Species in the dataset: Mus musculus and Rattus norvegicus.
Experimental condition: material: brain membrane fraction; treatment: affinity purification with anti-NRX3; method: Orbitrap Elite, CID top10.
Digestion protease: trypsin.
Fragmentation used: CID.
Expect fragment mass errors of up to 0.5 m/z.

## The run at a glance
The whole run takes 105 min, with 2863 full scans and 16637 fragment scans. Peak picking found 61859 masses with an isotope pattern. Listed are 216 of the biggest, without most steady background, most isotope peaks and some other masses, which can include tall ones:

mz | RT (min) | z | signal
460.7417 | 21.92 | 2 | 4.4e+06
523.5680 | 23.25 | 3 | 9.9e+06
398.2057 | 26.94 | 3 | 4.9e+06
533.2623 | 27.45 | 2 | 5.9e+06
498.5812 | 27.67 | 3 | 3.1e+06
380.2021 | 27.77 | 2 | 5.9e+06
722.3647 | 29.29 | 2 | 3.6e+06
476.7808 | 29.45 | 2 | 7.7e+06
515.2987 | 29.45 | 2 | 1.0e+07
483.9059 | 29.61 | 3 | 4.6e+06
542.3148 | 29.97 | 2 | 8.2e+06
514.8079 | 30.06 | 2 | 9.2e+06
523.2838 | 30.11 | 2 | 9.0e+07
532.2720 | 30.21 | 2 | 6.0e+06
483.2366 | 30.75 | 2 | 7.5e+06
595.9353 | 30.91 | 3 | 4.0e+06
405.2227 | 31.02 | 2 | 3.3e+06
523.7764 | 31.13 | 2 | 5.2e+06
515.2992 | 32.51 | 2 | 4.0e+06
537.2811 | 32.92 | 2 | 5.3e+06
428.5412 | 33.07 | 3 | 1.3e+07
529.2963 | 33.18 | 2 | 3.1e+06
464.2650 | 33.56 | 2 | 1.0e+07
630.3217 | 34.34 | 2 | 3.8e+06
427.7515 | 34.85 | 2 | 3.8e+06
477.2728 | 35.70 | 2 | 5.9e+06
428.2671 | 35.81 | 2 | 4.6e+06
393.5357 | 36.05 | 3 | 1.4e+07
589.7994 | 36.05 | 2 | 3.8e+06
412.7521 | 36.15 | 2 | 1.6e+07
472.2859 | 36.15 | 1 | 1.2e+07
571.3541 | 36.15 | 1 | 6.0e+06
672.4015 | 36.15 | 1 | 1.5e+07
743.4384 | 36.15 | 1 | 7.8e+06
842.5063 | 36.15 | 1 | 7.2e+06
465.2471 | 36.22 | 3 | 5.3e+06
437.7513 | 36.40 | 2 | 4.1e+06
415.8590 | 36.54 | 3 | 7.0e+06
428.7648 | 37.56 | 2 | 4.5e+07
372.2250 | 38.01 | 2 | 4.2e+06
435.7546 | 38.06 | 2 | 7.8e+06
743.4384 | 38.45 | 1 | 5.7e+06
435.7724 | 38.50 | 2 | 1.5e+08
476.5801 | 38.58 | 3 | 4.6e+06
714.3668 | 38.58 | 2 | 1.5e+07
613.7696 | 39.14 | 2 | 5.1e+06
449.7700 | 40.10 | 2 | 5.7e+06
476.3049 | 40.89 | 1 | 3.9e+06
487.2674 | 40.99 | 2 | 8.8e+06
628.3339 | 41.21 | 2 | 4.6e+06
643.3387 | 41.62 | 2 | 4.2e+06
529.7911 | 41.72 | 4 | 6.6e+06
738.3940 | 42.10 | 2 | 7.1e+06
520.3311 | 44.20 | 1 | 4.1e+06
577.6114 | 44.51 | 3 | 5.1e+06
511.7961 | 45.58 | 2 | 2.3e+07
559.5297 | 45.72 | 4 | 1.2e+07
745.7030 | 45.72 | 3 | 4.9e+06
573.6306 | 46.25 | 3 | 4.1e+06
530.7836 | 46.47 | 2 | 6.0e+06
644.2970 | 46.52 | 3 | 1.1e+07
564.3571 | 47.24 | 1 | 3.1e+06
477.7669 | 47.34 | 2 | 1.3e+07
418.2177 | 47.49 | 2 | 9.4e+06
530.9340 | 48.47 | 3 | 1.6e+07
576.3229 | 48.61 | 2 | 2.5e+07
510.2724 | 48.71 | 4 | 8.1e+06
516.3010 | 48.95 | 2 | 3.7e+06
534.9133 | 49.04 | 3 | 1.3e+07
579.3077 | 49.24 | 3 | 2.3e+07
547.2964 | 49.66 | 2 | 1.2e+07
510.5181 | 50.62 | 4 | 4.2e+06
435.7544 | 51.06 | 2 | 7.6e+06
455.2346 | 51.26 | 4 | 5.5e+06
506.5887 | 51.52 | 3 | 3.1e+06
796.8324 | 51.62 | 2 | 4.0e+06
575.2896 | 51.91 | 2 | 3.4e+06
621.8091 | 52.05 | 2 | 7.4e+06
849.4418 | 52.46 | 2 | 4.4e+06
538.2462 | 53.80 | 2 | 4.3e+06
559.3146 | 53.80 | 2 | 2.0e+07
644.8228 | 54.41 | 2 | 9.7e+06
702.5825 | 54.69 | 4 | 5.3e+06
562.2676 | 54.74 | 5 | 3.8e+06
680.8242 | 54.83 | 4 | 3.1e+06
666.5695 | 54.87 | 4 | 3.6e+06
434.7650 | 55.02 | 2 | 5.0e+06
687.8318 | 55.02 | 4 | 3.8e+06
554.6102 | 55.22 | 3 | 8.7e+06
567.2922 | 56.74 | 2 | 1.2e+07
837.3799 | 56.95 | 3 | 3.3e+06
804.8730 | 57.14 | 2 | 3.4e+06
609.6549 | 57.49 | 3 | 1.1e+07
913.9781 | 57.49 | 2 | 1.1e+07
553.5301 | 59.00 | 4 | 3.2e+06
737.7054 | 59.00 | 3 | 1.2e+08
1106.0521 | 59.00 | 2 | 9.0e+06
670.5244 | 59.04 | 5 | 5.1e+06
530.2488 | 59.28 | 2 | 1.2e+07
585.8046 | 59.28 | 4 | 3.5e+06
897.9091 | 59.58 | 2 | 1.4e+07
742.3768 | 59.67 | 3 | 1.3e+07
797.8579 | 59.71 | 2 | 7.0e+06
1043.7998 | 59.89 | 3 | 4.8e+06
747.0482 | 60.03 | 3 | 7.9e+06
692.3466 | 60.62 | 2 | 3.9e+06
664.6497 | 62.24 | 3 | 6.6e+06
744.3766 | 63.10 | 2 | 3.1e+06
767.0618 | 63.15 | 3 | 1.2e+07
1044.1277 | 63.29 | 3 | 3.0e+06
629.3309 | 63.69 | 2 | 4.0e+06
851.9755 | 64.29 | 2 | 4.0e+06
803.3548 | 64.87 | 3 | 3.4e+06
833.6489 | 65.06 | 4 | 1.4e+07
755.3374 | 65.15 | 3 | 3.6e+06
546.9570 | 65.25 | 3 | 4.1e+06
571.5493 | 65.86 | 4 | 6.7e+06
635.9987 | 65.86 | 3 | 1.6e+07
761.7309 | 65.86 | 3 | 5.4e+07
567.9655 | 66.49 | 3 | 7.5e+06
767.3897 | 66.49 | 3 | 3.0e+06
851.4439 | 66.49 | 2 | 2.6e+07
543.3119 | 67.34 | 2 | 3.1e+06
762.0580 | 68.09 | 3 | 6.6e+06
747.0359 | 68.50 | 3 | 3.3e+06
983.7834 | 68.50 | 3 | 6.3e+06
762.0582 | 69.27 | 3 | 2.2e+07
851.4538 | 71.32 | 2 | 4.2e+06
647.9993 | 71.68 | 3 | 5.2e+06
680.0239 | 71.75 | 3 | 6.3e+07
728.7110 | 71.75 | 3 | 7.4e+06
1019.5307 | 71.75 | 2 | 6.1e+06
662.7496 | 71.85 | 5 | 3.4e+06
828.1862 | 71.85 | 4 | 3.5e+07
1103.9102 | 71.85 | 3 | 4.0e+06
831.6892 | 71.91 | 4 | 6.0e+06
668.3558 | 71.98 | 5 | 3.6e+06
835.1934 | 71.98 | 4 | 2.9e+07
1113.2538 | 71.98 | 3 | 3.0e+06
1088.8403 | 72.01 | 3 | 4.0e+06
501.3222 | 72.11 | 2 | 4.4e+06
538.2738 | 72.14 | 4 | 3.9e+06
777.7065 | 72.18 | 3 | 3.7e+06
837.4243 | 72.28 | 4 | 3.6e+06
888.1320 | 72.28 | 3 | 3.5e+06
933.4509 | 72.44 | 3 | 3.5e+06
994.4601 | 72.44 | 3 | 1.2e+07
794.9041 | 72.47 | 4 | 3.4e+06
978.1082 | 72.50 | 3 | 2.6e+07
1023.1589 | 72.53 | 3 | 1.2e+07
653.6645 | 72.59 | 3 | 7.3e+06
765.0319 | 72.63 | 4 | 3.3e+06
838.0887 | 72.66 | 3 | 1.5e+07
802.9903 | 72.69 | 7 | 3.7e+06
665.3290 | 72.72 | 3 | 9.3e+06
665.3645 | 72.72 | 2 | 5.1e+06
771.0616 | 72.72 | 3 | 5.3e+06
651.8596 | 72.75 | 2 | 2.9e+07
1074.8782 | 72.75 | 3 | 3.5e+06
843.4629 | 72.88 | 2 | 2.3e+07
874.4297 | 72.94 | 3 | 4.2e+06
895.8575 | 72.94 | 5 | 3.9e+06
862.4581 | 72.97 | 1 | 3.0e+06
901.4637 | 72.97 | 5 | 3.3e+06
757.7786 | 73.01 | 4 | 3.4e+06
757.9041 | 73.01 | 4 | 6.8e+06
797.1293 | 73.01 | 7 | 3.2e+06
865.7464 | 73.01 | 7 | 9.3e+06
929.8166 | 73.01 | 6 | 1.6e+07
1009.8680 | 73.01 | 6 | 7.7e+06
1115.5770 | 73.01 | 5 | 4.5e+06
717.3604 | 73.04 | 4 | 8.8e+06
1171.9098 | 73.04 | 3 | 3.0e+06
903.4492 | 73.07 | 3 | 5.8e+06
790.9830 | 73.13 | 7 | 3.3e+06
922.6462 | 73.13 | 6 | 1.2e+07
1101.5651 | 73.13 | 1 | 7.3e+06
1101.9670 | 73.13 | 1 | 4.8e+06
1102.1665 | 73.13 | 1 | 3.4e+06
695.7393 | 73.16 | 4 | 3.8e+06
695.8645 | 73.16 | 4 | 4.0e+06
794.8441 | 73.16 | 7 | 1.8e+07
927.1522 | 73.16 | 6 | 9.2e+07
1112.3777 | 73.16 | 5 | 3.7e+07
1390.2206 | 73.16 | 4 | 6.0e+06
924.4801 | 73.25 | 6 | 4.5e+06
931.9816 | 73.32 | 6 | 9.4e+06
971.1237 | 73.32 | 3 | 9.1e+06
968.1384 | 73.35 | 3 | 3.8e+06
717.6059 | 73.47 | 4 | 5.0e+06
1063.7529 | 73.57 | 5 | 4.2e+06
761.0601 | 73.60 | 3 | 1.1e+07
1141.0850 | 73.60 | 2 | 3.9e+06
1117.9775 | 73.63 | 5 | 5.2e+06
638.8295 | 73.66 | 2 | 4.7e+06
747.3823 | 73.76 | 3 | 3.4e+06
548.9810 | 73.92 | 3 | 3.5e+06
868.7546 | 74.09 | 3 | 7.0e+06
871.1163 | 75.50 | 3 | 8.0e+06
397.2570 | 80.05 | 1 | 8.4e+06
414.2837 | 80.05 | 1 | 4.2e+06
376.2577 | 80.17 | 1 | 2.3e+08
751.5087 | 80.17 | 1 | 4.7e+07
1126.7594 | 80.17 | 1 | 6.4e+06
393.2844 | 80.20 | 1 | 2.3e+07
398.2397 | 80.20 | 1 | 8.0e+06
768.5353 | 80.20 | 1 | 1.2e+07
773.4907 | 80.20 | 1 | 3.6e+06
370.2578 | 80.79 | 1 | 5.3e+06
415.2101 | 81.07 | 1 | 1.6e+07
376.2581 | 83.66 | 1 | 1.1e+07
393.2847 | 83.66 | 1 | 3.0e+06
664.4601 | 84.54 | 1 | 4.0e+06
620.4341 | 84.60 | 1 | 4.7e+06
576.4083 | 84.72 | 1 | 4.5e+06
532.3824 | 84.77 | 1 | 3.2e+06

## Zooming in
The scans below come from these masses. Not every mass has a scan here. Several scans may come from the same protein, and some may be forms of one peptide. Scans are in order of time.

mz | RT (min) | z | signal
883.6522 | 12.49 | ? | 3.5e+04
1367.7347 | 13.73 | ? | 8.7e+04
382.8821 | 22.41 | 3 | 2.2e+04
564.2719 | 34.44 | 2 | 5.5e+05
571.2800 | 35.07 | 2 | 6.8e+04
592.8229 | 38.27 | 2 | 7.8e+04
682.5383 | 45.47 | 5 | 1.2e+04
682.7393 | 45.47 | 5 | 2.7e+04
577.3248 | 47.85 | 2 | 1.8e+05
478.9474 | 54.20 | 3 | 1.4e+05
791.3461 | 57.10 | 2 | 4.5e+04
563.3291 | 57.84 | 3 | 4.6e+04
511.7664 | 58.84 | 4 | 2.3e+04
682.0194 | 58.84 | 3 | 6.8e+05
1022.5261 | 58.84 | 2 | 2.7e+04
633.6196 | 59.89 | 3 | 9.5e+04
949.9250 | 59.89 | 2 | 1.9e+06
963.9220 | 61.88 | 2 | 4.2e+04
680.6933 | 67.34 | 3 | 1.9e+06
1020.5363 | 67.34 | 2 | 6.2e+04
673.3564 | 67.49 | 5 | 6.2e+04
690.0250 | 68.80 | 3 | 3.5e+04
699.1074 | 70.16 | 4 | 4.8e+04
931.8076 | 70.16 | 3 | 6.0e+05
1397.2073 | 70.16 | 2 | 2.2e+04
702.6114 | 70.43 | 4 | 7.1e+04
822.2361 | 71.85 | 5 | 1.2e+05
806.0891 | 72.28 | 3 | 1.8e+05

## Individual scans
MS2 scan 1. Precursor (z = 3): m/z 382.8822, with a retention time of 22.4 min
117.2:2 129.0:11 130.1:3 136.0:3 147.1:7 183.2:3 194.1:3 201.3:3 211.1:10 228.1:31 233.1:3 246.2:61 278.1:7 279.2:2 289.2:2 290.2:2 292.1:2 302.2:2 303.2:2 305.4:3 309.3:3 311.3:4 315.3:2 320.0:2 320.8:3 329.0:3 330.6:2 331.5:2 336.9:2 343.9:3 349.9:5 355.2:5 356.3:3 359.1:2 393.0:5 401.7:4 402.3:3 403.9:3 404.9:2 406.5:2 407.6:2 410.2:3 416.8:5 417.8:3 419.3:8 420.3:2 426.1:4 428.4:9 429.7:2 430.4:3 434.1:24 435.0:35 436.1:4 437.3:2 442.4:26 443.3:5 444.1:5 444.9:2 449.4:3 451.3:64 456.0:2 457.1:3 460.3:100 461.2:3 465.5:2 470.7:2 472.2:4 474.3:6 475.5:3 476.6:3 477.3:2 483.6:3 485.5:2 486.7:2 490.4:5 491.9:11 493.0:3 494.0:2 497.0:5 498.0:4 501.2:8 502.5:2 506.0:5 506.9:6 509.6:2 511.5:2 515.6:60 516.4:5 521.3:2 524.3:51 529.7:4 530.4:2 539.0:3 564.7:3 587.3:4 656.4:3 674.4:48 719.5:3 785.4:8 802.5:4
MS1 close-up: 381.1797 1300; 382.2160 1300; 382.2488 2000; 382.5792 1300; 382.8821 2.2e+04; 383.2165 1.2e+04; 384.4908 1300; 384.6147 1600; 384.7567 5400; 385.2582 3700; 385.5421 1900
Marked peaks: 147.1 -> y1 | 246.2 -> y2 | 719.5 -> y6 | 460.3 -> y8(2+) | 524.3 -> y9(2+) | 228.1 -> b2 | 315.3 -> b3 | 428.4 -> b4 | 451.3 -> b8(2+) | 501.2 -> b9(2+) | 129.0 -> y1-18 | 211.1 -> b2-17 | 442.4 -> b8-18(2+) | 491.9 -> b9-18(2+)
Best candidate: VQSLTKEDVK
Confidence: almost certain

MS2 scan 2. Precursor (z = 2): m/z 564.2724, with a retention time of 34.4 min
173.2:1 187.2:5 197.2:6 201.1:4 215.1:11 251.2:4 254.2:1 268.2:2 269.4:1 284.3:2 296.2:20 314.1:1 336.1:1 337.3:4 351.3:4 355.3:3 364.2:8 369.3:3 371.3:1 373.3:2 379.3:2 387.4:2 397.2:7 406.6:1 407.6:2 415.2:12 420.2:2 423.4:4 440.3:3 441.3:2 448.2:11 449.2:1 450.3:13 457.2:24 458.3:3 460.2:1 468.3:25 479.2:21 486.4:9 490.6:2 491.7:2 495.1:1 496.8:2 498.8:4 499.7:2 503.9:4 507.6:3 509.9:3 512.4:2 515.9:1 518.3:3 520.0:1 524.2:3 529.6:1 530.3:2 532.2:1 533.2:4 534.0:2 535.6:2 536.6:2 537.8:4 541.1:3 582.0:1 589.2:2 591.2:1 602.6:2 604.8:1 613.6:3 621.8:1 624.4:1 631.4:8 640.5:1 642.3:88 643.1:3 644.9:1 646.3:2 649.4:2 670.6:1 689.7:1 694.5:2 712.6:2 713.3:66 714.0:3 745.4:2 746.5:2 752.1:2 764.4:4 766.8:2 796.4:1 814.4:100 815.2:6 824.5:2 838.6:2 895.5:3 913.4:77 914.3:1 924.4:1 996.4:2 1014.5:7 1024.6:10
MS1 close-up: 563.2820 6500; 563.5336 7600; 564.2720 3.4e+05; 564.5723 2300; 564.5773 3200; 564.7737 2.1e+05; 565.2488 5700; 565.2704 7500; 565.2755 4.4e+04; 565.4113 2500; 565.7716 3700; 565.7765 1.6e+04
Marked peaks: 364.2 -> y3 | 479.2 -> y4 | 642.3 -> y5 | 713.3 -> y6 | 814.4 -> y7 | 913.4 -> y8 | 457.2 -> y8(2+) | 1014.5 -> y9 | 215.1 -> b2 | 415.2 -> b4 | 486.4 -> b5 | 764.4 -> b7 | 895.5 -> y8-18 | 448.2 -> y8-18(2+) | 197.2 -> b2-18 | 296.2 -> b3-18 | 397.2 -> b4-18 | 468.3 -> b5-18 | 631.4 -> b6-18 | 643.1 -> y5 M+1 | 815.2 -> y7 M+1 | 914.3 -> y8 M+1
Best candidate: LTVTAYDC(+57.02)GK
Confidence: almost certain

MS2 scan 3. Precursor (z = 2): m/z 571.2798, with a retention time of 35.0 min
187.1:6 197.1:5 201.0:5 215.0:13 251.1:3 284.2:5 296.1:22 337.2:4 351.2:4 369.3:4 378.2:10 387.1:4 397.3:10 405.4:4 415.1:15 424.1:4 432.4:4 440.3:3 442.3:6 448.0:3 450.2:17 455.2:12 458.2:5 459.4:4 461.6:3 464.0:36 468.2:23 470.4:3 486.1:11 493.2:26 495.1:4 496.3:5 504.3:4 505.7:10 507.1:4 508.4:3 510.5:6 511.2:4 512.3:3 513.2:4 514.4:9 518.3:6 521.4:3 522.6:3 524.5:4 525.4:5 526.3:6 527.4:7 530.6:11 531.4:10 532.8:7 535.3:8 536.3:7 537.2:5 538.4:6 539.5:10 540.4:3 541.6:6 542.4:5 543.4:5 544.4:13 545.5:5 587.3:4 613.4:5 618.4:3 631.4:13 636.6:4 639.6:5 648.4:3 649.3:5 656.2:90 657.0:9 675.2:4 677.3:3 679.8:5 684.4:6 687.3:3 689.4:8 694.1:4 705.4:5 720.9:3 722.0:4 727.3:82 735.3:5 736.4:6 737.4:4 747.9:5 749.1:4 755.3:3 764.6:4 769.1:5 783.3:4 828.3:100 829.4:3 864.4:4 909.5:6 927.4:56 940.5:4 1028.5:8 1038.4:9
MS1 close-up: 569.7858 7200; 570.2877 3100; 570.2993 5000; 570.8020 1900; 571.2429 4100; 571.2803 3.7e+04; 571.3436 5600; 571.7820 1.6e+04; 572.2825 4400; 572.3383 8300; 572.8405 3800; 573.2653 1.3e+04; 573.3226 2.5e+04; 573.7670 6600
Against scan 2, this peptide measures about 14.01 Da heavier. Shared peaks include scan 2's b2. Moved by the same mass: scan 2's y3 to 378.2, y4 to 493.2, y5 to 656.2, y6 to 727.3, y7 to 828.3.
Marked peaks: 378.2 -> y3 | 493.2 -> y4 | 656.2 -> y5 | 727.3 -> y6 | 828.3 -> y7 | 927.4 -> y8 | 464.0 -> y8(2+) | 1028.5 -> y9 | 215.0 -> b2 | 649.3 -> b6 | 909.5 -> y8-18 | 455.2 -> y8-18(2+) | 505.7 -> y9-18(2+) | 197.1 -> b2-18 | 296.1 -> b3-18 | 397.3 -> b4-18 | 468.2 -> b5-18 | 415.1 -> b4 or y7(2+) | 829.4 -> y7 M+1
Best candidate: LTVTAYDC(+71.04)GK
Confidence: more likely than not

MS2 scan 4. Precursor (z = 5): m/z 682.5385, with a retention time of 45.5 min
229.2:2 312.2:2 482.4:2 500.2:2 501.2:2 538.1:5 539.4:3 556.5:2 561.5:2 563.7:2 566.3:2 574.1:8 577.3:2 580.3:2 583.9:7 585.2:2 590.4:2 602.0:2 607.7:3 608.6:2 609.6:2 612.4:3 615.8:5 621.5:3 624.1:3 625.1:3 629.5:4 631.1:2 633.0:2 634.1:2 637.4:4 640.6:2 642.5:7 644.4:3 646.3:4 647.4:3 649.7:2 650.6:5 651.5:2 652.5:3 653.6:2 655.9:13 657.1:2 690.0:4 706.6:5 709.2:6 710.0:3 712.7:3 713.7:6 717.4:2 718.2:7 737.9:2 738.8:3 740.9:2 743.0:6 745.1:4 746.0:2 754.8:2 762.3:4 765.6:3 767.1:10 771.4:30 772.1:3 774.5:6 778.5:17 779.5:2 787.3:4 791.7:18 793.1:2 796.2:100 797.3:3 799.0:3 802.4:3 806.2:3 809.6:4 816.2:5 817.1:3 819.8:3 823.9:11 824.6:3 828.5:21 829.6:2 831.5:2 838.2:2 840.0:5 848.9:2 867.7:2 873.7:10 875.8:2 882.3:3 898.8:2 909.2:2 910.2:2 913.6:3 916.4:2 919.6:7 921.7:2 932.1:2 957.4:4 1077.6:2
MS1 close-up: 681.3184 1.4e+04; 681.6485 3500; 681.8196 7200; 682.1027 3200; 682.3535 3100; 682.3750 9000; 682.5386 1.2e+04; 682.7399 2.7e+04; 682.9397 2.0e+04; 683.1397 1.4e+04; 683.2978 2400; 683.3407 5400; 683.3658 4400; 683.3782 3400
Marked peaks: 312.2 -> y2 | 778.5 -> y20(3+) | 873.7 -> y23(3+) | 791.7 -> b7
Best candidate: VEVNVIHTANPVEHANHMAAQPQFVHPEHR
Confidence: almost certain

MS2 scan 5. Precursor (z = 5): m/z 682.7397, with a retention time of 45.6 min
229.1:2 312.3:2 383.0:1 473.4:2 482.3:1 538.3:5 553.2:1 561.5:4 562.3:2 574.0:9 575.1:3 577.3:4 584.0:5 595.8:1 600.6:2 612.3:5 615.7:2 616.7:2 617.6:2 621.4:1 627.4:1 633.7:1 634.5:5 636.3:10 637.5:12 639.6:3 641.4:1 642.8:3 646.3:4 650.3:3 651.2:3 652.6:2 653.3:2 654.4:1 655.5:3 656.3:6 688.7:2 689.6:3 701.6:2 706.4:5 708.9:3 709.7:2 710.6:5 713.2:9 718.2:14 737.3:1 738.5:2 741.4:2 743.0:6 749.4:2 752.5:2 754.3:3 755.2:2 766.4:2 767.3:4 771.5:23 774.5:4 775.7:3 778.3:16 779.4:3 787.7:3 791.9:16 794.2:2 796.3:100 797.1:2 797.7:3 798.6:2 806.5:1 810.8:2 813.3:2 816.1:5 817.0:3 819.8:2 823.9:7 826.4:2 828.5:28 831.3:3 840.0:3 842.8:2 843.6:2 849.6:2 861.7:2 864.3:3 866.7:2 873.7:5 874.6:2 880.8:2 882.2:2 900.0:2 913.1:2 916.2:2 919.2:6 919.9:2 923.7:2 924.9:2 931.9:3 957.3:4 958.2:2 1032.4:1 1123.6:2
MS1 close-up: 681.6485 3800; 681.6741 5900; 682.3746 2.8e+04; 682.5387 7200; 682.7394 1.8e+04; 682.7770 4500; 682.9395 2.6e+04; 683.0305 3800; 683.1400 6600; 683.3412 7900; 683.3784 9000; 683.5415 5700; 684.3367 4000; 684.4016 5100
Marked peaks: 538.3 -> y4 | 574.0 -> y9(2+) | 900.0 -> y15(2+) | 778.3 -> y20(3+) | 229.1 -> b2 | 636.3 -> b6-18 | 637.5 -> b12(2+) or b6-17
Best candidate: VEVNVIHTANPVEHANHMAAQPQFVHPEHR via the M+1 peak
Confidence: highly likely

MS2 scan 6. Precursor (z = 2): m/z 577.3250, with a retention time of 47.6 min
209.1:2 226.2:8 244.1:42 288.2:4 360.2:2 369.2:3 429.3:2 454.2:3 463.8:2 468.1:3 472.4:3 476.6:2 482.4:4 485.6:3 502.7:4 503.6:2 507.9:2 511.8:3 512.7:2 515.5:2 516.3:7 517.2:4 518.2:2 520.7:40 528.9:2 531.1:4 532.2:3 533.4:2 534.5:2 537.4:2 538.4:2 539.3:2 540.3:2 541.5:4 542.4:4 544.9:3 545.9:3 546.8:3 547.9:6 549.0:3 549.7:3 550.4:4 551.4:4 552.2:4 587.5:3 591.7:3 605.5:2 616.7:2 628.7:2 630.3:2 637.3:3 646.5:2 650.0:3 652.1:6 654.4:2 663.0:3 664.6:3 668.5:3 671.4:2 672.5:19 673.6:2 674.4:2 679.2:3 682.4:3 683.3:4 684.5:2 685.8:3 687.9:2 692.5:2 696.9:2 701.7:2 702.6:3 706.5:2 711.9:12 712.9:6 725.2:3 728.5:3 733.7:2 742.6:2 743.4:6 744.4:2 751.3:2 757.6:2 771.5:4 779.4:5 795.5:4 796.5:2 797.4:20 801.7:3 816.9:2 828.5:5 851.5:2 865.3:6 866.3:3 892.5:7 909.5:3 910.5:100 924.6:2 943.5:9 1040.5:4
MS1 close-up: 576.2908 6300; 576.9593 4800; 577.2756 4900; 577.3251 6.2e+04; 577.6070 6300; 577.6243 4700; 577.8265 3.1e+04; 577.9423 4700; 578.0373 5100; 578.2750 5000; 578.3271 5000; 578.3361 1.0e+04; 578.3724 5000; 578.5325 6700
Marked peaks: 244.1 -> y2 | 672.5 -> y6 | 771.5 -> y7 | 828.5 -> y8 | 943.5 -> y9 | 1040.5 -> y10 | 520.7 -> y10(2+) | 482.4 -> b5 | 682.4 -> b7 | 795.5 -> b8 | 910.5 -> b9 | 892.5 -> b9-18 | 673.6 -> y6 M+1 | 796.5 -> b8 M+1
Best candidate: IPDGVVTLDPK
Confidence: almost certain

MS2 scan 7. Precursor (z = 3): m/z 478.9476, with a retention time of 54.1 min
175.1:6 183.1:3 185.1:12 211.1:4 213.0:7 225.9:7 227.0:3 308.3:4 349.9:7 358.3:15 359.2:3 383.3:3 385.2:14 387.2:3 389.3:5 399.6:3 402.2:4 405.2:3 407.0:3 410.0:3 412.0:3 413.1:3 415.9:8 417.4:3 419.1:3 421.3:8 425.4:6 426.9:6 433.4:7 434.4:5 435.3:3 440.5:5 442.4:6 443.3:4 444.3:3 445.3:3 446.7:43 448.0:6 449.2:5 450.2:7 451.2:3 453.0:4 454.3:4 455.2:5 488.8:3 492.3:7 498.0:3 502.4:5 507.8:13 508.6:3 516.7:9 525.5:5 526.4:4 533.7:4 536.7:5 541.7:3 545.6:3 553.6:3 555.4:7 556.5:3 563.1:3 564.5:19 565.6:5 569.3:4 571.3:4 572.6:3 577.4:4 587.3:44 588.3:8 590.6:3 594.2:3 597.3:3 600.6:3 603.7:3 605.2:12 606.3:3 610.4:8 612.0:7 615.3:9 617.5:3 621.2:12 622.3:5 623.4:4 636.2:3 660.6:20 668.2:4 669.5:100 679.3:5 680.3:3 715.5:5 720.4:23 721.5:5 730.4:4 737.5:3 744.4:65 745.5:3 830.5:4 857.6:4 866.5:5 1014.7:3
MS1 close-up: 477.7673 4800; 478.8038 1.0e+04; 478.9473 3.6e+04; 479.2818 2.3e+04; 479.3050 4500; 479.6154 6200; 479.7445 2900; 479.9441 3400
Marked peaks: 175.1 -> y1 | 385.2 -> y3 | 587.3 -> y5 | 715.5 -> y6 | 358.3 -> y6(2+) | 507.8 -> y9(2+) | 564.5 -> y10(2+) | 621.2 -> y11(2+) | 669.5 -> y12(2+) | 446.7 -> y12(3+) | 308.3 -> b3 | 421.3 -> b4 | 492.3 -> b5 | 720.4 -> b7 | 454.3 -> y4-18 | 660.6 -> y12-18(2+) | 516.7 -> b10-18(2+) | 588.3 -> y5 M+1 | 721.5 -> b7 M+1
Best candidate: PPLIALDKDSPLR
Confidence: almost certain

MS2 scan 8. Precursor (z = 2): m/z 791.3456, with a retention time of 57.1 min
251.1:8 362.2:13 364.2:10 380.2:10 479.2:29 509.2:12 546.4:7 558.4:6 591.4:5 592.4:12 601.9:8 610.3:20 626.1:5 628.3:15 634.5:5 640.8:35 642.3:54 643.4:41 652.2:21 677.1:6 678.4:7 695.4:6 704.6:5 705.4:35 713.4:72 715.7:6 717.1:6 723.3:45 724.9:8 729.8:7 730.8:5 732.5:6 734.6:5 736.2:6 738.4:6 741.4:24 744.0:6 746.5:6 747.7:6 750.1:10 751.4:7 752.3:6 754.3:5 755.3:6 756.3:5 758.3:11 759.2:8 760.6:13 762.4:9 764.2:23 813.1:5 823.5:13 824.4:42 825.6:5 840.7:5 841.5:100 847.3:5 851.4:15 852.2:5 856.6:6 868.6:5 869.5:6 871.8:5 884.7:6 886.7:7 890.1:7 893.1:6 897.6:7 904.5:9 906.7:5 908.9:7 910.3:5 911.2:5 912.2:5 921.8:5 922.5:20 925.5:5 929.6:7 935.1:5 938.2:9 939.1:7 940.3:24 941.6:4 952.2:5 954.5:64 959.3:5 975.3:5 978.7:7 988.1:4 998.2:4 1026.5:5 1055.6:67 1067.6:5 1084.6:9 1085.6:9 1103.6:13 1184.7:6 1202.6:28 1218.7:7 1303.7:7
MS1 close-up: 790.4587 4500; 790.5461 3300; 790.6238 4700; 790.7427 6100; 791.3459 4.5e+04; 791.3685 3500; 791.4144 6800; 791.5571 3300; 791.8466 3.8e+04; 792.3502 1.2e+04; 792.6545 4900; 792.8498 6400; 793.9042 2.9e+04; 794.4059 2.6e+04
Marked peaks: 364.2 -> y3 | 479.2 -> y4 | 642.3 -> y5 | 713.4 -> y6 | 841.5 -> y7 | 954.5 -> y8 | 1055.6 -> y9 | 1202.6 -> y10 | 601.9 -> y10(2+) | 1303.7 -> y11 | 380.2 -> b3 | 628.3 -> b5 | 741.4 -> b6 | 869.5 -> b7 | 1103.6 -> b9 | 1218.7 -> b10 | 695.4 -> y6-18 | 823.5 -> y7-18 | 824.4 -> y7-17 | 1184.7 -> y10-18 | 362.2 -> b3-18 | 509.2 -> b4-18 | 610.3 -> b5-18 | 723.3 -> b6-18 | 851.4 -> b7-18 | 922.5 -> b8-18 | 1085.6 -> b9-18 | 251.1 -> a2
Best candidate: DYTFTIQAYDC(+57.02)GK
Confidence: almost certain

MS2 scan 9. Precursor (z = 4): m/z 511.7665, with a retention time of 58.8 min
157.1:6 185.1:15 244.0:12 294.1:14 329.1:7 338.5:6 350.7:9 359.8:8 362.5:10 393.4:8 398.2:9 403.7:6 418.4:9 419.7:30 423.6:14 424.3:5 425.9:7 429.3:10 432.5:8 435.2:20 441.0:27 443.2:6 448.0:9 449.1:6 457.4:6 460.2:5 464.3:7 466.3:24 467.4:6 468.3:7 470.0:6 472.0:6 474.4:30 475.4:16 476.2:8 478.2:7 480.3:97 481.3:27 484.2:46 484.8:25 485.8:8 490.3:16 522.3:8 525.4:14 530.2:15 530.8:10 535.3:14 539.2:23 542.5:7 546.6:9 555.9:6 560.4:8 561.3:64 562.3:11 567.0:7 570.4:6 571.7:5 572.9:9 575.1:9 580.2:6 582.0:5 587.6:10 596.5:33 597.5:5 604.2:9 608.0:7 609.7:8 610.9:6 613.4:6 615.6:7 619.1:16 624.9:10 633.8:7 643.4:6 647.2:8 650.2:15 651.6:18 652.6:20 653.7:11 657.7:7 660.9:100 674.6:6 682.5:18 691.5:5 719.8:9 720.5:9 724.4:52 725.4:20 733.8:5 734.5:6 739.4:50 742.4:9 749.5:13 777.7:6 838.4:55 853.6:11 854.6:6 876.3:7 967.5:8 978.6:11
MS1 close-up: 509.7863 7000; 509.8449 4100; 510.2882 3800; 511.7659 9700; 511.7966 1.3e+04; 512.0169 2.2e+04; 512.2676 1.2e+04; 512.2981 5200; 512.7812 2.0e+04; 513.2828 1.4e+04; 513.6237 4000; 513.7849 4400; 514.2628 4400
Marked peaks: 294.1 -> y2 | 393.4 -> y3 | 490.3 -> y4 | 561.3 -> y5 | 724.4 -> y6 | 853.6 -> y7 | 967.5 -> y8 | 484.2 -> y8(2+) | 624.9 -> y16(3+) | 522.3 -> b5 | 650.2 -> b6 | 749.5 -> b7 | 978.6 -> b9 | 539.2 -> b10(2+) | 596.5 -> b11(2+) | 660.9 -> b12(2+) | 742.4 -> b13(2+) | 562.3 -> y5 M+1 | 725.4 -> y6 M+1 | 854.6 -> y7 M+1
Best candidate: ATVHIQVNDVNEYAPVFK
Confidence: almost certain

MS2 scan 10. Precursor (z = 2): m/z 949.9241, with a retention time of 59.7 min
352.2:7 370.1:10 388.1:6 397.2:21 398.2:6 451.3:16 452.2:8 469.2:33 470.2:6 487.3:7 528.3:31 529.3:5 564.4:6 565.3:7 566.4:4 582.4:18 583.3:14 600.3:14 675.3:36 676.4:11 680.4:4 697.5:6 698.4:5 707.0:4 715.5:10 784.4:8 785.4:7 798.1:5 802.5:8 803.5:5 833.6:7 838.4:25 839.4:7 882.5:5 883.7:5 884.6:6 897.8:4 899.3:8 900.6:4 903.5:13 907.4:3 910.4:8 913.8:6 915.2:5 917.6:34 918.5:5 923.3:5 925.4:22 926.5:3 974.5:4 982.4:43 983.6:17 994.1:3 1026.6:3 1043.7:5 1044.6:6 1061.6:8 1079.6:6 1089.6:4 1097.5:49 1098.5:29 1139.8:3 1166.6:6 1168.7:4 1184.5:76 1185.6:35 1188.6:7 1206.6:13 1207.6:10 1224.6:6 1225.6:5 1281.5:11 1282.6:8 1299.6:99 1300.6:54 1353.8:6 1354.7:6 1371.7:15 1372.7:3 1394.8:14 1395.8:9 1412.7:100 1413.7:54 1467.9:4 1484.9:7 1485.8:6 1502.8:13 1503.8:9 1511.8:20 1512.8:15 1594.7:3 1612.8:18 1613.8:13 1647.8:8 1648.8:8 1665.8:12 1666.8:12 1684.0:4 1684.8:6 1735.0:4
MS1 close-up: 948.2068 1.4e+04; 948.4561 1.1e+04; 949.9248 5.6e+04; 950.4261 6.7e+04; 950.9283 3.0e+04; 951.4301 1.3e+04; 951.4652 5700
Marked peaks: 397.2 -> y3 | 528.3 -> y4 | 675.3 -> y5 | 838.4 -> y6 | 925.4 -> y7 | 982.4 -> y8 | 1097.5 -> y9 | 1184.5 -> y10 | 1299.6 -> y11 | 1412.7 -> y12 | 707.0 -> y12(2+) | 1511.8 -> y13 | 1612.8 -> y14 | 388.1 -> b4 | 487.3 -> b5 | 600.3 -> b6 | 715.5 -> b7 | 802.5 -> b8 | 917.6 -> b9 | 974.5 -> b10 | 1061.6 -> b11 | 1224.6 -> b12 | 1371.7 -> b13 | 1502.8 -> b14 | 1665.8 -> b15 | 907.4 -> y7-18 | 1079.6 -> y9-18 | 1166.6 -> y10-18 | 1281.5 -> y11-18 | 1594.7 -> y14-18 | 370.1 -> b4-18 | 469.2 -> b5-18 | 582.4 -> b6-18 | 697.5 -> b7-18 | 784.4 -> b8-18 | 1044.6 -> b11-17 | 1206.6 -> b12-18 | 1353.8 -> b13-18 | 1354.7 -> b13-17 | 1647.8 -> b15-18 | 398.2 -> y3 M+1 | 529.3 -> y4 M+1 | 676.4 -> y5 M+1 | 803.5 -> b8 M+1 | 839.4 -> y6 M+1 | 918.5 -> b9 M+1 | 926.5 -> y7 M+1 | 983.6 -> y8 M+1 | 1098.5 -> y9 M+1 | 1185.6 -> y10 M+1 | 1207.6 -> b12-18 M+1 | 1225.6 -> b12 M+1 | 1300.6 -> y11 M+1 | 1372.7 -> b13 M+1 | 1413.7 -> y12 M+1 | 1503.8 -> b14 M+1 | 1512.8 -> y13 M+1 | 1613.8 -> y14 M+1 | 1648.8 -> b15-18 M+1
Best candidate: NTATVLDSDGSYFMYSK
Confidence: almost certain

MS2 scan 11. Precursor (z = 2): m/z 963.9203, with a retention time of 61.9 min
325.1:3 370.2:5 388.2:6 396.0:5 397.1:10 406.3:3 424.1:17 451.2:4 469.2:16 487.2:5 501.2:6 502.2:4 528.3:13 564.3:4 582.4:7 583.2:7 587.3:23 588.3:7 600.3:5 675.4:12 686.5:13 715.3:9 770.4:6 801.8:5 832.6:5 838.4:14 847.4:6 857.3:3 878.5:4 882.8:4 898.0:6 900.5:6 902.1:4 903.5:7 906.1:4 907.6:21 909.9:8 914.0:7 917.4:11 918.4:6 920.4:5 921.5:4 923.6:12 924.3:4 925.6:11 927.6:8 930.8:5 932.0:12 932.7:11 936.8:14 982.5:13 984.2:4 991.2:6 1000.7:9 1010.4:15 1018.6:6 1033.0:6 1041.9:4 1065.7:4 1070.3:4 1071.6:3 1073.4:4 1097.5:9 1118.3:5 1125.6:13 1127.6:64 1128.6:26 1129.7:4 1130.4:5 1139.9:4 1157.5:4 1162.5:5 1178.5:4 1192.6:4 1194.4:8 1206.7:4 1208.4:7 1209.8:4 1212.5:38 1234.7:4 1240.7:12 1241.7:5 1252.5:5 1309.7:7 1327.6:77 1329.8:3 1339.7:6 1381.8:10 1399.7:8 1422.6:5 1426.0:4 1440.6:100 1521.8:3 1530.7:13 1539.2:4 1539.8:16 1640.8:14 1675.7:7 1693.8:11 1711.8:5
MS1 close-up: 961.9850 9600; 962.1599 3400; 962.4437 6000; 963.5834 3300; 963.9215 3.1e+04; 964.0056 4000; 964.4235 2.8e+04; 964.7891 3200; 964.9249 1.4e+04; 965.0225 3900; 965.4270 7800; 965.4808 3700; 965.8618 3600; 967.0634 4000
Compared with scan 10, this peptide measures about 27.99 Da heavier. Shared peaks include that scan's b5, b6, b7, b9, y3, y4, y5 and y6. Moved by the same mass: that scan's b12 to 1252.5, b13 to 1399.7, b14 to 1530.7, b15 to 1693.8, y8 to 1010.4.
Marked peaks: 397.1 -> y3 | 528.3 -> y4 | 675.4 -> y5 | 838.4 -> y6 | 1010.4 -> y8 | 1125.6 -> y9 | 1212.5 -> y10 | 1327.6 -> y11 | 1440.6 -> y12 | 1539.8 -> y13 | 770.4 -> y13(2+) | 1640.8 -> y14 | 1711.8 -> y15 | 388.2 -> b4 | 487.2 -> b5 | 600.3 -> b6 | 715.3 -> b7 | 917.4 -> b9 | 1252.5 -> b12 | 1399.7 -> b13 | 1530.7 -> b14 | 1693.8 -> b15 | 1422.6 -> y12-18 | 370.2 -> b4-18 | 469.2 -> b5-18 | 582.4 -> b6-18 | 900.5 -> b9-17 | 1071.6 -> b11-18 | 1381.8 -> b13-18 | 1675.7 -> b15-18 | 918.4 -> b9 M+1
Best candidate: NTATVLDSDGS(+27.99)YFMYSK
Confidence: about even
Other candidates: NTATVLDS(+27.99)DGSYFMYSK (less likely)

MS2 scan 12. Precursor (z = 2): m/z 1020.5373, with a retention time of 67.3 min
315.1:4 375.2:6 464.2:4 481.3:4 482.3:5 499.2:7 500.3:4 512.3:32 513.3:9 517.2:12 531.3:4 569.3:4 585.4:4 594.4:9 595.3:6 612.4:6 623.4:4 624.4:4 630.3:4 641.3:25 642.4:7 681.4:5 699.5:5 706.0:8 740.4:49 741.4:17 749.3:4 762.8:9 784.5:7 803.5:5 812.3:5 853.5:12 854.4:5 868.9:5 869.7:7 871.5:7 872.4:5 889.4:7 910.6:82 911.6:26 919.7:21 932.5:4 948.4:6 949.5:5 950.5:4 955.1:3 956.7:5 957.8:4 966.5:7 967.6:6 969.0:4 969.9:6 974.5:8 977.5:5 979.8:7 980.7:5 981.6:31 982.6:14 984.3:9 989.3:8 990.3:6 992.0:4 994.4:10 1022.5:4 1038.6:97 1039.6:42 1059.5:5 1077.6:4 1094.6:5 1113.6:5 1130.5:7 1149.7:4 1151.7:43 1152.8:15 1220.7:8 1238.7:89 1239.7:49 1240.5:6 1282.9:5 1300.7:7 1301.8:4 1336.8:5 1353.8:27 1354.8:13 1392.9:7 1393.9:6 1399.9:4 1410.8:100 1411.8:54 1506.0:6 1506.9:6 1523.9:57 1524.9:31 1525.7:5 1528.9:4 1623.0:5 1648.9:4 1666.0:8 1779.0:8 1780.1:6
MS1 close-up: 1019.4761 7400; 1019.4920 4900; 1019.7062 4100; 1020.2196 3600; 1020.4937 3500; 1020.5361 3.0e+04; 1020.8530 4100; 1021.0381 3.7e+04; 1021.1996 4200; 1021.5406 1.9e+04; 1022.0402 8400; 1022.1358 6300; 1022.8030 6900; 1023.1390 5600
Marked peaks: 375.2 -> y3 | 512.3 -> y4 | 641.3 -> y5 | 740.4 -> y6 | 853.5 -> y7 | 910.6 -> y8 | 981.6 -> y9 | 1038.6 -> y10 | 1151.7 -> y11 | 1238.7 -> y12 | 1353.8 -> y13 | 1410.8 -> y14 | 706.0 -> y14(2+) | 1523.9 -> y15 | 762.8 -> y15(2+) | 1623.0 -> y16 | 919.7 -> y18(2+) | 517.2 -> b5 | 630.3 -> b6 | 889.4 -> b9 | 1059.5 -> b11 | 1130.5 -> b12 | 1300.7 -> b14 | 1399.9 -> b15 | 1528.9 -> b16 | 1779.0 -> b18 | 623.4 -> y5-18 | 624.4 -> y5-17 | 1220.7 -> y12-18 | 499.2 -> b5-18 | 612.4 -> b6-18 | 784.5 -> b8-18 | 871.5 -> b9-18 | 1113.6 -> b12-17 | 1648.9 -> b17-17 | 974.5 -> a10 | 513.3 -> y4 M+1 | 642.4 -> y5 M+1 | 741.4 -> y6 M+1 | 854.4 -> y7 M+1 | 911.6 -> y8 M+1 | 982.6 -> y9 M+1 | 1039.6 -> y10 M+1 | 1152.8 -> y11 M+1 | 1239.7 -> y12 M+1 | 1301.8 -> b14 M+1 | 1354.8 -> y13 M+1 | 1411.8 -> y14 M+1 | 1524.9 -> y15 M+1 | 1780.1 -> b18 M+1
Best candidate: TTTNVLGDSLGAGIVEHLSR
Confidence: almost certain

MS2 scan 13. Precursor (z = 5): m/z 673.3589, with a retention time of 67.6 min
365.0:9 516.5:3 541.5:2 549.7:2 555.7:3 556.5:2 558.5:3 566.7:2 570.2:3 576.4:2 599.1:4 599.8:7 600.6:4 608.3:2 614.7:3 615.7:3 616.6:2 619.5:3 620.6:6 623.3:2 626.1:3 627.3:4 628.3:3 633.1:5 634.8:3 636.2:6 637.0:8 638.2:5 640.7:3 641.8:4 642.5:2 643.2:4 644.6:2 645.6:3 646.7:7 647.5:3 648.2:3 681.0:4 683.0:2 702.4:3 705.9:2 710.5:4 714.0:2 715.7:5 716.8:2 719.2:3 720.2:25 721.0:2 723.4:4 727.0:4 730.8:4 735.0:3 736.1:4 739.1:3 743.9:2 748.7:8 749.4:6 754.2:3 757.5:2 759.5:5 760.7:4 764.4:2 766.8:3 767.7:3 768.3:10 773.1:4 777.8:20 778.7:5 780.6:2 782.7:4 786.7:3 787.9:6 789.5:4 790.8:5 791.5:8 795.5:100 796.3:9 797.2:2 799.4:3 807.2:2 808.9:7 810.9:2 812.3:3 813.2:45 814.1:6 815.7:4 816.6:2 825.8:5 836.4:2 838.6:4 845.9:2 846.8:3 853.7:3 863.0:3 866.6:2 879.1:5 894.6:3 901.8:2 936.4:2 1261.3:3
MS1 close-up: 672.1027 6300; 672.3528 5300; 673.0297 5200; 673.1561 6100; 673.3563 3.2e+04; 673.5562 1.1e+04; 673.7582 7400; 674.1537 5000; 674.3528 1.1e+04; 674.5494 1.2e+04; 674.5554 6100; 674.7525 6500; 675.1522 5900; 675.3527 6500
Marked peaks: no assignments
Best candidate: no confident match

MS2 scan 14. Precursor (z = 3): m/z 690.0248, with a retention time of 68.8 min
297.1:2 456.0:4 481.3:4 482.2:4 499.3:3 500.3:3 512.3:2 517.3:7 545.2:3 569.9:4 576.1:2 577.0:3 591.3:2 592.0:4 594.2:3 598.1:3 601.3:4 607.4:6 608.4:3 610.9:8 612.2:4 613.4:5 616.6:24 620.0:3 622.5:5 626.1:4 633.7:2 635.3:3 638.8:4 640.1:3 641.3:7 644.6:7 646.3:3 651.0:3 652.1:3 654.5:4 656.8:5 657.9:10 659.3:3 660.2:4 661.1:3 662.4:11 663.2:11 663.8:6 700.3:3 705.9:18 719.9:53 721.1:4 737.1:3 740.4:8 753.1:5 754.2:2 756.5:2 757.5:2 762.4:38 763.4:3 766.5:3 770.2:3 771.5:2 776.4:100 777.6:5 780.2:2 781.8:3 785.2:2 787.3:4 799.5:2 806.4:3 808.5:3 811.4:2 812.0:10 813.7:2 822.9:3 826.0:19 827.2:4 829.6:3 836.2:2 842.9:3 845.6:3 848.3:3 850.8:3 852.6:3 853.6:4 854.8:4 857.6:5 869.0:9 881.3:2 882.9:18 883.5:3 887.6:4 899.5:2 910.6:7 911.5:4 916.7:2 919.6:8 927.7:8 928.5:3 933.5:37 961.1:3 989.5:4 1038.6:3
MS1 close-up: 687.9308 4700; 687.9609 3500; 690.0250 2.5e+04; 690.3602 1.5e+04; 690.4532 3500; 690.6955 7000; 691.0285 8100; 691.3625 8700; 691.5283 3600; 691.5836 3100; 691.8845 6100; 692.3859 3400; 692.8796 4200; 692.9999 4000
Against scan 12, this peptide measures about 27.99 Da heavier. Shared peaks include that scan's b5, y4, y5, y6, y8 and y10. Moved by the same mass, divided by the ion's charge: scan 12's y14(2+) to 719.9, y15(2+) to 776.4, y18(2+) to 933.5.
Marked peaks: 512.3 -> y4 | 641.3 -> y5 | 740.4 -> y6 | 910.6 -> y8 | 1038.6 -> y10 | 719.9 -> y14(2+) | 776.4 -> y15(2+) | 826.0 -> y16(2+) | 882.9 -> y17(2+) | 933.5 -> y18(2+) | 517.3 -> b5 | 911.5 -> y8 M+1
Best candidate: TTTNVLGDS(+27.99)LGAGIVEHLSR
Confidence: highly likely

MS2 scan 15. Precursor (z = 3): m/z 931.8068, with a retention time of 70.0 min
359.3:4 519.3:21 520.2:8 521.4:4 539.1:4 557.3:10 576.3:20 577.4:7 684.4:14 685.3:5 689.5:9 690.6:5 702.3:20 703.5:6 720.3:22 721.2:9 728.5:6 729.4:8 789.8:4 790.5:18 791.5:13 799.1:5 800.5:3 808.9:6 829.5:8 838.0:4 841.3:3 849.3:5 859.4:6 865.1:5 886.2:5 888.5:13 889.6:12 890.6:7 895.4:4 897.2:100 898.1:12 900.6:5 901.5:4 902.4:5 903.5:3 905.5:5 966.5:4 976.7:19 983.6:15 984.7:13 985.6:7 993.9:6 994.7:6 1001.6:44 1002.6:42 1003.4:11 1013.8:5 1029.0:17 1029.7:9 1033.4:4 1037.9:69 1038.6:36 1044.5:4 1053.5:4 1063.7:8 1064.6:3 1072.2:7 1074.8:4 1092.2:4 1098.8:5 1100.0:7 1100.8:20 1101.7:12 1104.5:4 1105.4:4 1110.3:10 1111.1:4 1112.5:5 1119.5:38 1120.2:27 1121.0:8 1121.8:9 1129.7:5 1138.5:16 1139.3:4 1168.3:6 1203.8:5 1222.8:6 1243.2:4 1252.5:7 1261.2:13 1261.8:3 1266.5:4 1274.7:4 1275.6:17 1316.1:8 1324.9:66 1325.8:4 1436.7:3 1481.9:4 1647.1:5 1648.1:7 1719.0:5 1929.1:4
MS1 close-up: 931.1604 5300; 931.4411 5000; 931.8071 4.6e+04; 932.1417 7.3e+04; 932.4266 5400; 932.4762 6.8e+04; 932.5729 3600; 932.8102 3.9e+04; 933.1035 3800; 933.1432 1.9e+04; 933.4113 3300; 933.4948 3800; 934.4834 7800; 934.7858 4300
Marked peaks: 359.3 -> y3 | 519.3 -> y4 | 576.3 -> y5 | 689.5 -> y6 | 790.5 -> y7 | 976.7 -> y9 | 1063.7 -> y10 | 1436.7 -> y15 | 799.1 -> y16(2+) | 897.2 -> y18(2+) | 1037.9 -> y21(2+) | 1119.5 -> y22(2+) | 557.3 -> b6 | 720.3 -> b7 | 1001.6 -> b10 | 1138.5 -> b24(2+) | 1274.7 -> b26(2+) | 702.3 -> b7-18 | 983.6 -> b10-18 | 1100.8 -> b23-18(2+) | 1029.0 -> y21-17(2+) or y21-18(2+) | 520.2 -> y4 M+1 | 577.4 -> y5 M+1 | 703.5 -> b7-18 M+1 | 721.2 -> b7 M+1 | 1064.6 -> y10 M+1
Best candidate: TTAPSVYPLAPVC(+57.02)GGTTGSSVTLGC(+57.02)LVK
Confidence: almost certain

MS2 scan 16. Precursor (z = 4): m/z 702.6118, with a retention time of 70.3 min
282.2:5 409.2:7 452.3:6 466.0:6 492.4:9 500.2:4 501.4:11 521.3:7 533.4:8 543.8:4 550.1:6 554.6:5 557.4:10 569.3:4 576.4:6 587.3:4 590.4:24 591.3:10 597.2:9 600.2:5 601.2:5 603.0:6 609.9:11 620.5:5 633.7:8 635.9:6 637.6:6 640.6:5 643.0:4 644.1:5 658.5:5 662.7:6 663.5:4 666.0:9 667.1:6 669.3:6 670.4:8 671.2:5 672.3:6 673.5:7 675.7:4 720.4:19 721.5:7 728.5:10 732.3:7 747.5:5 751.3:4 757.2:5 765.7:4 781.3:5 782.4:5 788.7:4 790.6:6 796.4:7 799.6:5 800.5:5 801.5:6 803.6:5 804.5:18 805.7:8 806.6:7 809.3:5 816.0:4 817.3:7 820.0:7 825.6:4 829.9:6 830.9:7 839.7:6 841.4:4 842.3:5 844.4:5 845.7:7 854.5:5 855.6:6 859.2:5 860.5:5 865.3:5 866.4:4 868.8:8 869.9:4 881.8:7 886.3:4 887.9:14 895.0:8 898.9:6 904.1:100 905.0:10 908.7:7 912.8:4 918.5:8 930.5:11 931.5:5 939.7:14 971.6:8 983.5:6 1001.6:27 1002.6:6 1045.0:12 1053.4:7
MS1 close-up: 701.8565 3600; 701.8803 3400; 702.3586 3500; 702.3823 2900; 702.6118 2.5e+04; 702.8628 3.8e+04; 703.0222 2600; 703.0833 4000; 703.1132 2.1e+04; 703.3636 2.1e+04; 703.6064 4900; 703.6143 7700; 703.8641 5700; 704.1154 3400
Marked peaks: 533.4 -> y4 | 590.4 -> y5 | 804.5 -> y7 | 904.1 -> y18(2+) | 939.7 -> y19(2+) | 1045.0 -> y21(2+) | 557.4 -> b6 | 720.4 -> b7 | 930.5 -> b9 | 1001.6 -> b10 | 501.4 -> b10(2+) | 983.5 -> b10-18 | 591.3 -> y5 M+1 | 721.5 -> b7 M+1 | 805.7 -> y7 M+1 | 931.5 -> b9 M+1
Best candidate: TTAPSVYPLAPVC(+57.02)GGTTGSSVTLGC(+71.04)LVK
Confidence: less likely

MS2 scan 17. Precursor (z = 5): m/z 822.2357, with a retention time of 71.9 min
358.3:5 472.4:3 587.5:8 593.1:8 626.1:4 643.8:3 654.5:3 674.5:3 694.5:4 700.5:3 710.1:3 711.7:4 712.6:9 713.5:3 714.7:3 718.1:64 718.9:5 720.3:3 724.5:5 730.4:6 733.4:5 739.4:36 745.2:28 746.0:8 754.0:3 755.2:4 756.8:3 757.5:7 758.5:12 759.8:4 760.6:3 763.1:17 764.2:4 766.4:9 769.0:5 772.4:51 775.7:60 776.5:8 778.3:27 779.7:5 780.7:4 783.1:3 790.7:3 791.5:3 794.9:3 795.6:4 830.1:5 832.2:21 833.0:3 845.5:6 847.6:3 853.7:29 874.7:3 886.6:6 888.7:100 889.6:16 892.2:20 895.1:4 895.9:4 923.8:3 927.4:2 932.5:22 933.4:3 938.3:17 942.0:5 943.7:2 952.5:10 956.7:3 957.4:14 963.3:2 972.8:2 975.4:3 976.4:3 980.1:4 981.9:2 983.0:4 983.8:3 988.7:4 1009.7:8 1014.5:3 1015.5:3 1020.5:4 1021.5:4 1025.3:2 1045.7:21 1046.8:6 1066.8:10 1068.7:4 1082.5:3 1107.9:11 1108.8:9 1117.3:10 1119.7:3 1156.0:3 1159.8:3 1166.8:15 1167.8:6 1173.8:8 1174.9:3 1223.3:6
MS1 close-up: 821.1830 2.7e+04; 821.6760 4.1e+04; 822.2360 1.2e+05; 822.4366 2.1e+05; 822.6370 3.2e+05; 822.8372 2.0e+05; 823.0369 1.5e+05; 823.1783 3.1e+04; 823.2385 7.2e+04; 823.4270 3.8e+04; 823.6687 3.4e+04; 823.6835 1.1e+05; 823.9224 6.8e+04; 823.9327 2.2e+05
Marked peaks: 1014.5 -> y9 | 718.1 -> y13(2+) | 775.7 -> y14(2+) | 832.2 -> y15(2+) | 938.3 -> y17(2+) | 1045.7 -> y19(2+) | 791.5 -> b6 | 952.5 -> b16(2+) | 1066.8 -> b18(2+) | 1117.3 -> b19(2+) | 745.2 -> b19(3+) | 1166.8 -> b20(2+) | 778.3 -> b20(3+) | 853.7 -> b22(3+) | 892.2 -> b23(3+) | 888.7 -> y16(2+) or b7
Best candidate: HKPWLEPTYHGIVTENDNTVLLDPPLIALDKDSPLR
Confidence: almost certain

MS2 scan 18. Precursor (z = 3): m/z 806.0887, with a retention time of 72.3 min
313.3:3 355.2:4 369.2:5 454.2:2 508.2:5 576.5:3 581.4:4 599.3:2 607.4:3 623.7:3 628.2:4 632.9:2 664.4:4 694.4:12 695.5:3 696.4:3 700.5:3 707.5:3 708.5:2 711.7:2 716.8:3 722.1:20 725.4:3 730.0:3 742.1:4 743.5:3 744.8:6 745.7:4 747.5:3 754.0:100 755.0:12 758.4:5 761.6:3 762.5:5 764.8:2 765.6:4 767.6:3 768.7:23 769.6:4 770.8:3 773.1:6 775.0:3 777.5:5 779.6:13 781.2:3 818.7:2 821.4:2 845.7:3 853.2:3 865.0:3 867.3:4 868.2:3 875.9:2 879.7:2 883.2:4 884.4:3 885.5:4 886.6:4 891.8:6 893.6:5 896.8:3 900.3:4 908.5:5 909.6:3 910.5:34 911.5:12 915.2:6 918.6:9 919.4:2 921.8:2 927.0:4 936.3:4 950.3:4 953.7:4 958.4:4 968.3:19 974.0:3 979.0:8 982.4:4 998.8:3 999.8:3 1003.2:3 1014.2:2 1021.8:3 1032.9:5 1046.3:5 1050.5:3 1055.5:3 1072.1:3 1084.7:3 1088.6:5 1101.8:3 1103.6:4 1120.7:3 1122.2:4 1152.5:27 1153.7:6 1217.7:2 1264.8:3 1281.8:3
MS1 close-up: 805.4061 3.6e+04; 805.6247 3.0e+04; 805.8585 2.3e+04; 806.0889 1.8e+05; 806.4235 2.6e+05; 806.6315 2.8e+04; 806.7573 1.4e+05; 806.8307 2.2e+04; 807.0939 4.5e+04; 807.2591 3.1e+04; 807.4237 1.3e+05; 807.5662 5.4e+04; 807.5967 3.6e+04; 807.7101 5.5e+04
Marked peaks: 508.2 -> y3 | 694.4 -> y5 | 908.5 -> y7 | 1055.5 -> y8 | 1152.5 -> y9 | 754.0 -> y12(2+) | 918.6 -> y15(2+) | 968.3 -> y16(2+) | 768.7 -> y20(3+) | 910.5 -> b9 | 1264.8 -> b12 | 664.4 -> b7-18 | 695.5 -> y5 M+1 | 909.6 -> y7 M+1 | 911.5 -> b9 M+1 | 1153.7 -> y9 M+1
Best candidate: IPDGVVTLDPKEPFTISVWM(+15.99)R
Confidence: almost certain

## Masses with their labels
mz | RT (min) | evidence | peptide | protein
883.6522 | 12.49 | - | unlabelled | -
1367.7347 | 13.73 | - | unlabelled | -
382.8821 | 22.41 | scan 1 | VQSLTKEDVK | Slc1a3
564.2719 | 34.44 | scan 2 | LTVTAYDC(+57.02)GK | Clstn1
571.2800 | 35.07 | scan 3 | LTVTAYDC(+71.04)GK (uncertain) | Clstn1, if the peptide is right
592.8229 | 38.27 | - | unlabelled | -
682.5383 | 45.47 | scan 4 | VEVNVIHTANPVEHANHMAAQPQFVHPEHR | Clstn1
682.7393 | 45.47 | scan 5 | VEVNVIHTANPVEHANHMAAQPQFVHPEHR via the M+1 peak | Clstn1
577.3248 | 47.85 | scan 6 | IPDGVVTLDPK | Clstn1
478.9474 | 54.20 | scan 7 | PPLIALDKDSPLR | Clstn1
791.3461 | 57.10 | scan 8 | DYTFTIQAYDC(+57.02)GK | Clstn1
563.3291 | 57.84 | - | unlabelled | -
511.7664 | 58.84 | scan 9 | ATVHIQVNDVNEYAPVFK | Clstn1
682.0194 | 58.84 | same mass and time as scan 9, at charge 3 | ATVHIQVNDVNEYAPVFK | Clstn1
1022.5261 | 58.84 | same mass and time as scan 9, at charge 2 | ATVHIQVNDVNEYAPVFK | Clstn1
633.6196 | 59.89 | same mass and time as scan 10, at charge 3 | NTATVLDSDGSYFMYSK | Ig-like domain-containing protein (Q9D8L4)
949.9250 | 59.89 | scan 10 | NTATVLDSDGSYFMYSK | Ig-like domain-containing protein (Q9D8L4)
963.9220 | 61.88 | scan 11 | NTATVLDSDGS(+27.99)YFMYSK (uncertain) | Ig-like domain-containing protein (Q9D8L4), if the peptide is right
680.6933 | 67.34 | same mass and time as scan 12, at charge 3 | TTTNVLGDSLGAGIVEHLSR | Slc1a3
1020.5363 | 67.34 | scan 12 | TTTNVLGDSLGAGIVEHLSR | Slc1a3
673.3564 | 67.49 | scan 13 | unlabelled | -
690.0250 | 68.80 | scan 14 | TTTNVLGDS(+27.99)LGAGIVEHLSR | Slc1a3
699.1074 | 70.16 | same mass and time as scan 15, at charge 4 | TTAPSVYPLAPVC(+57.02)GGTTGSSVTLGC(+57.02)LVK | Ig-like domain-containing protein (Q9D8L4)
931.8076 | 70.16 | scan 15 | TTAPSVYPLAPVC(+57.02)GGTTGSSVTLGC(+57.02)LVK | Ig-like domain-containing protein (Q9D8L4)
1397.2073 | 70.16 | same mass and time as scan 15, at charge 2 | TTAPSVYPLAPVC(+57.02)GGTTGSSVTLGC(+57.02)LVK | Ig-like domain-containing protein (Q9D8L4)
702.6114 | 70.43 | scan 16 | TTAPSVYPLAPVC(+57.02)GGTTGSSVTLGC(+71.04)LVK (only a guess) | Ig-like domain-containing protein (Q9D8L4), if the peptide is right
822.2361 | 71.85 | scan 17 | HKPWLEPTYHGIVTENDNTVLLDPPLIALDKDSPLR | Clstn1
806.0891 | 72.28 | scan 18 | IPDGVVTLDPKEPFTISVWM(+15.99)R | Clstn1

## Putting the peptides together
- Scans 1, 12 and 14: 2 peptides of Excitatory amino acid transporter 1 (Slc1a3, P56564). These scans cover residues 33-42 and 480-499 of its 543 residues.
- Scans 2, 4, 5, 6, 7, 8, 9, 17 and 18: 8 peptides of Calsyntenin-1 (Clstn1, Q9EPL2). These scans cover residues 34-69, 123-135, 148-165, 235-244, 373-393 and 808-837 of its 979 residues. Scan 3 may belong here too.
- Scans 10 and 15: 2 peptides of Ig-like domain-containing protein (Q9D8L4). These scans cover residues 141-168 and 419-435 of its 473 residues. Scans 11 and 16 may belong here too.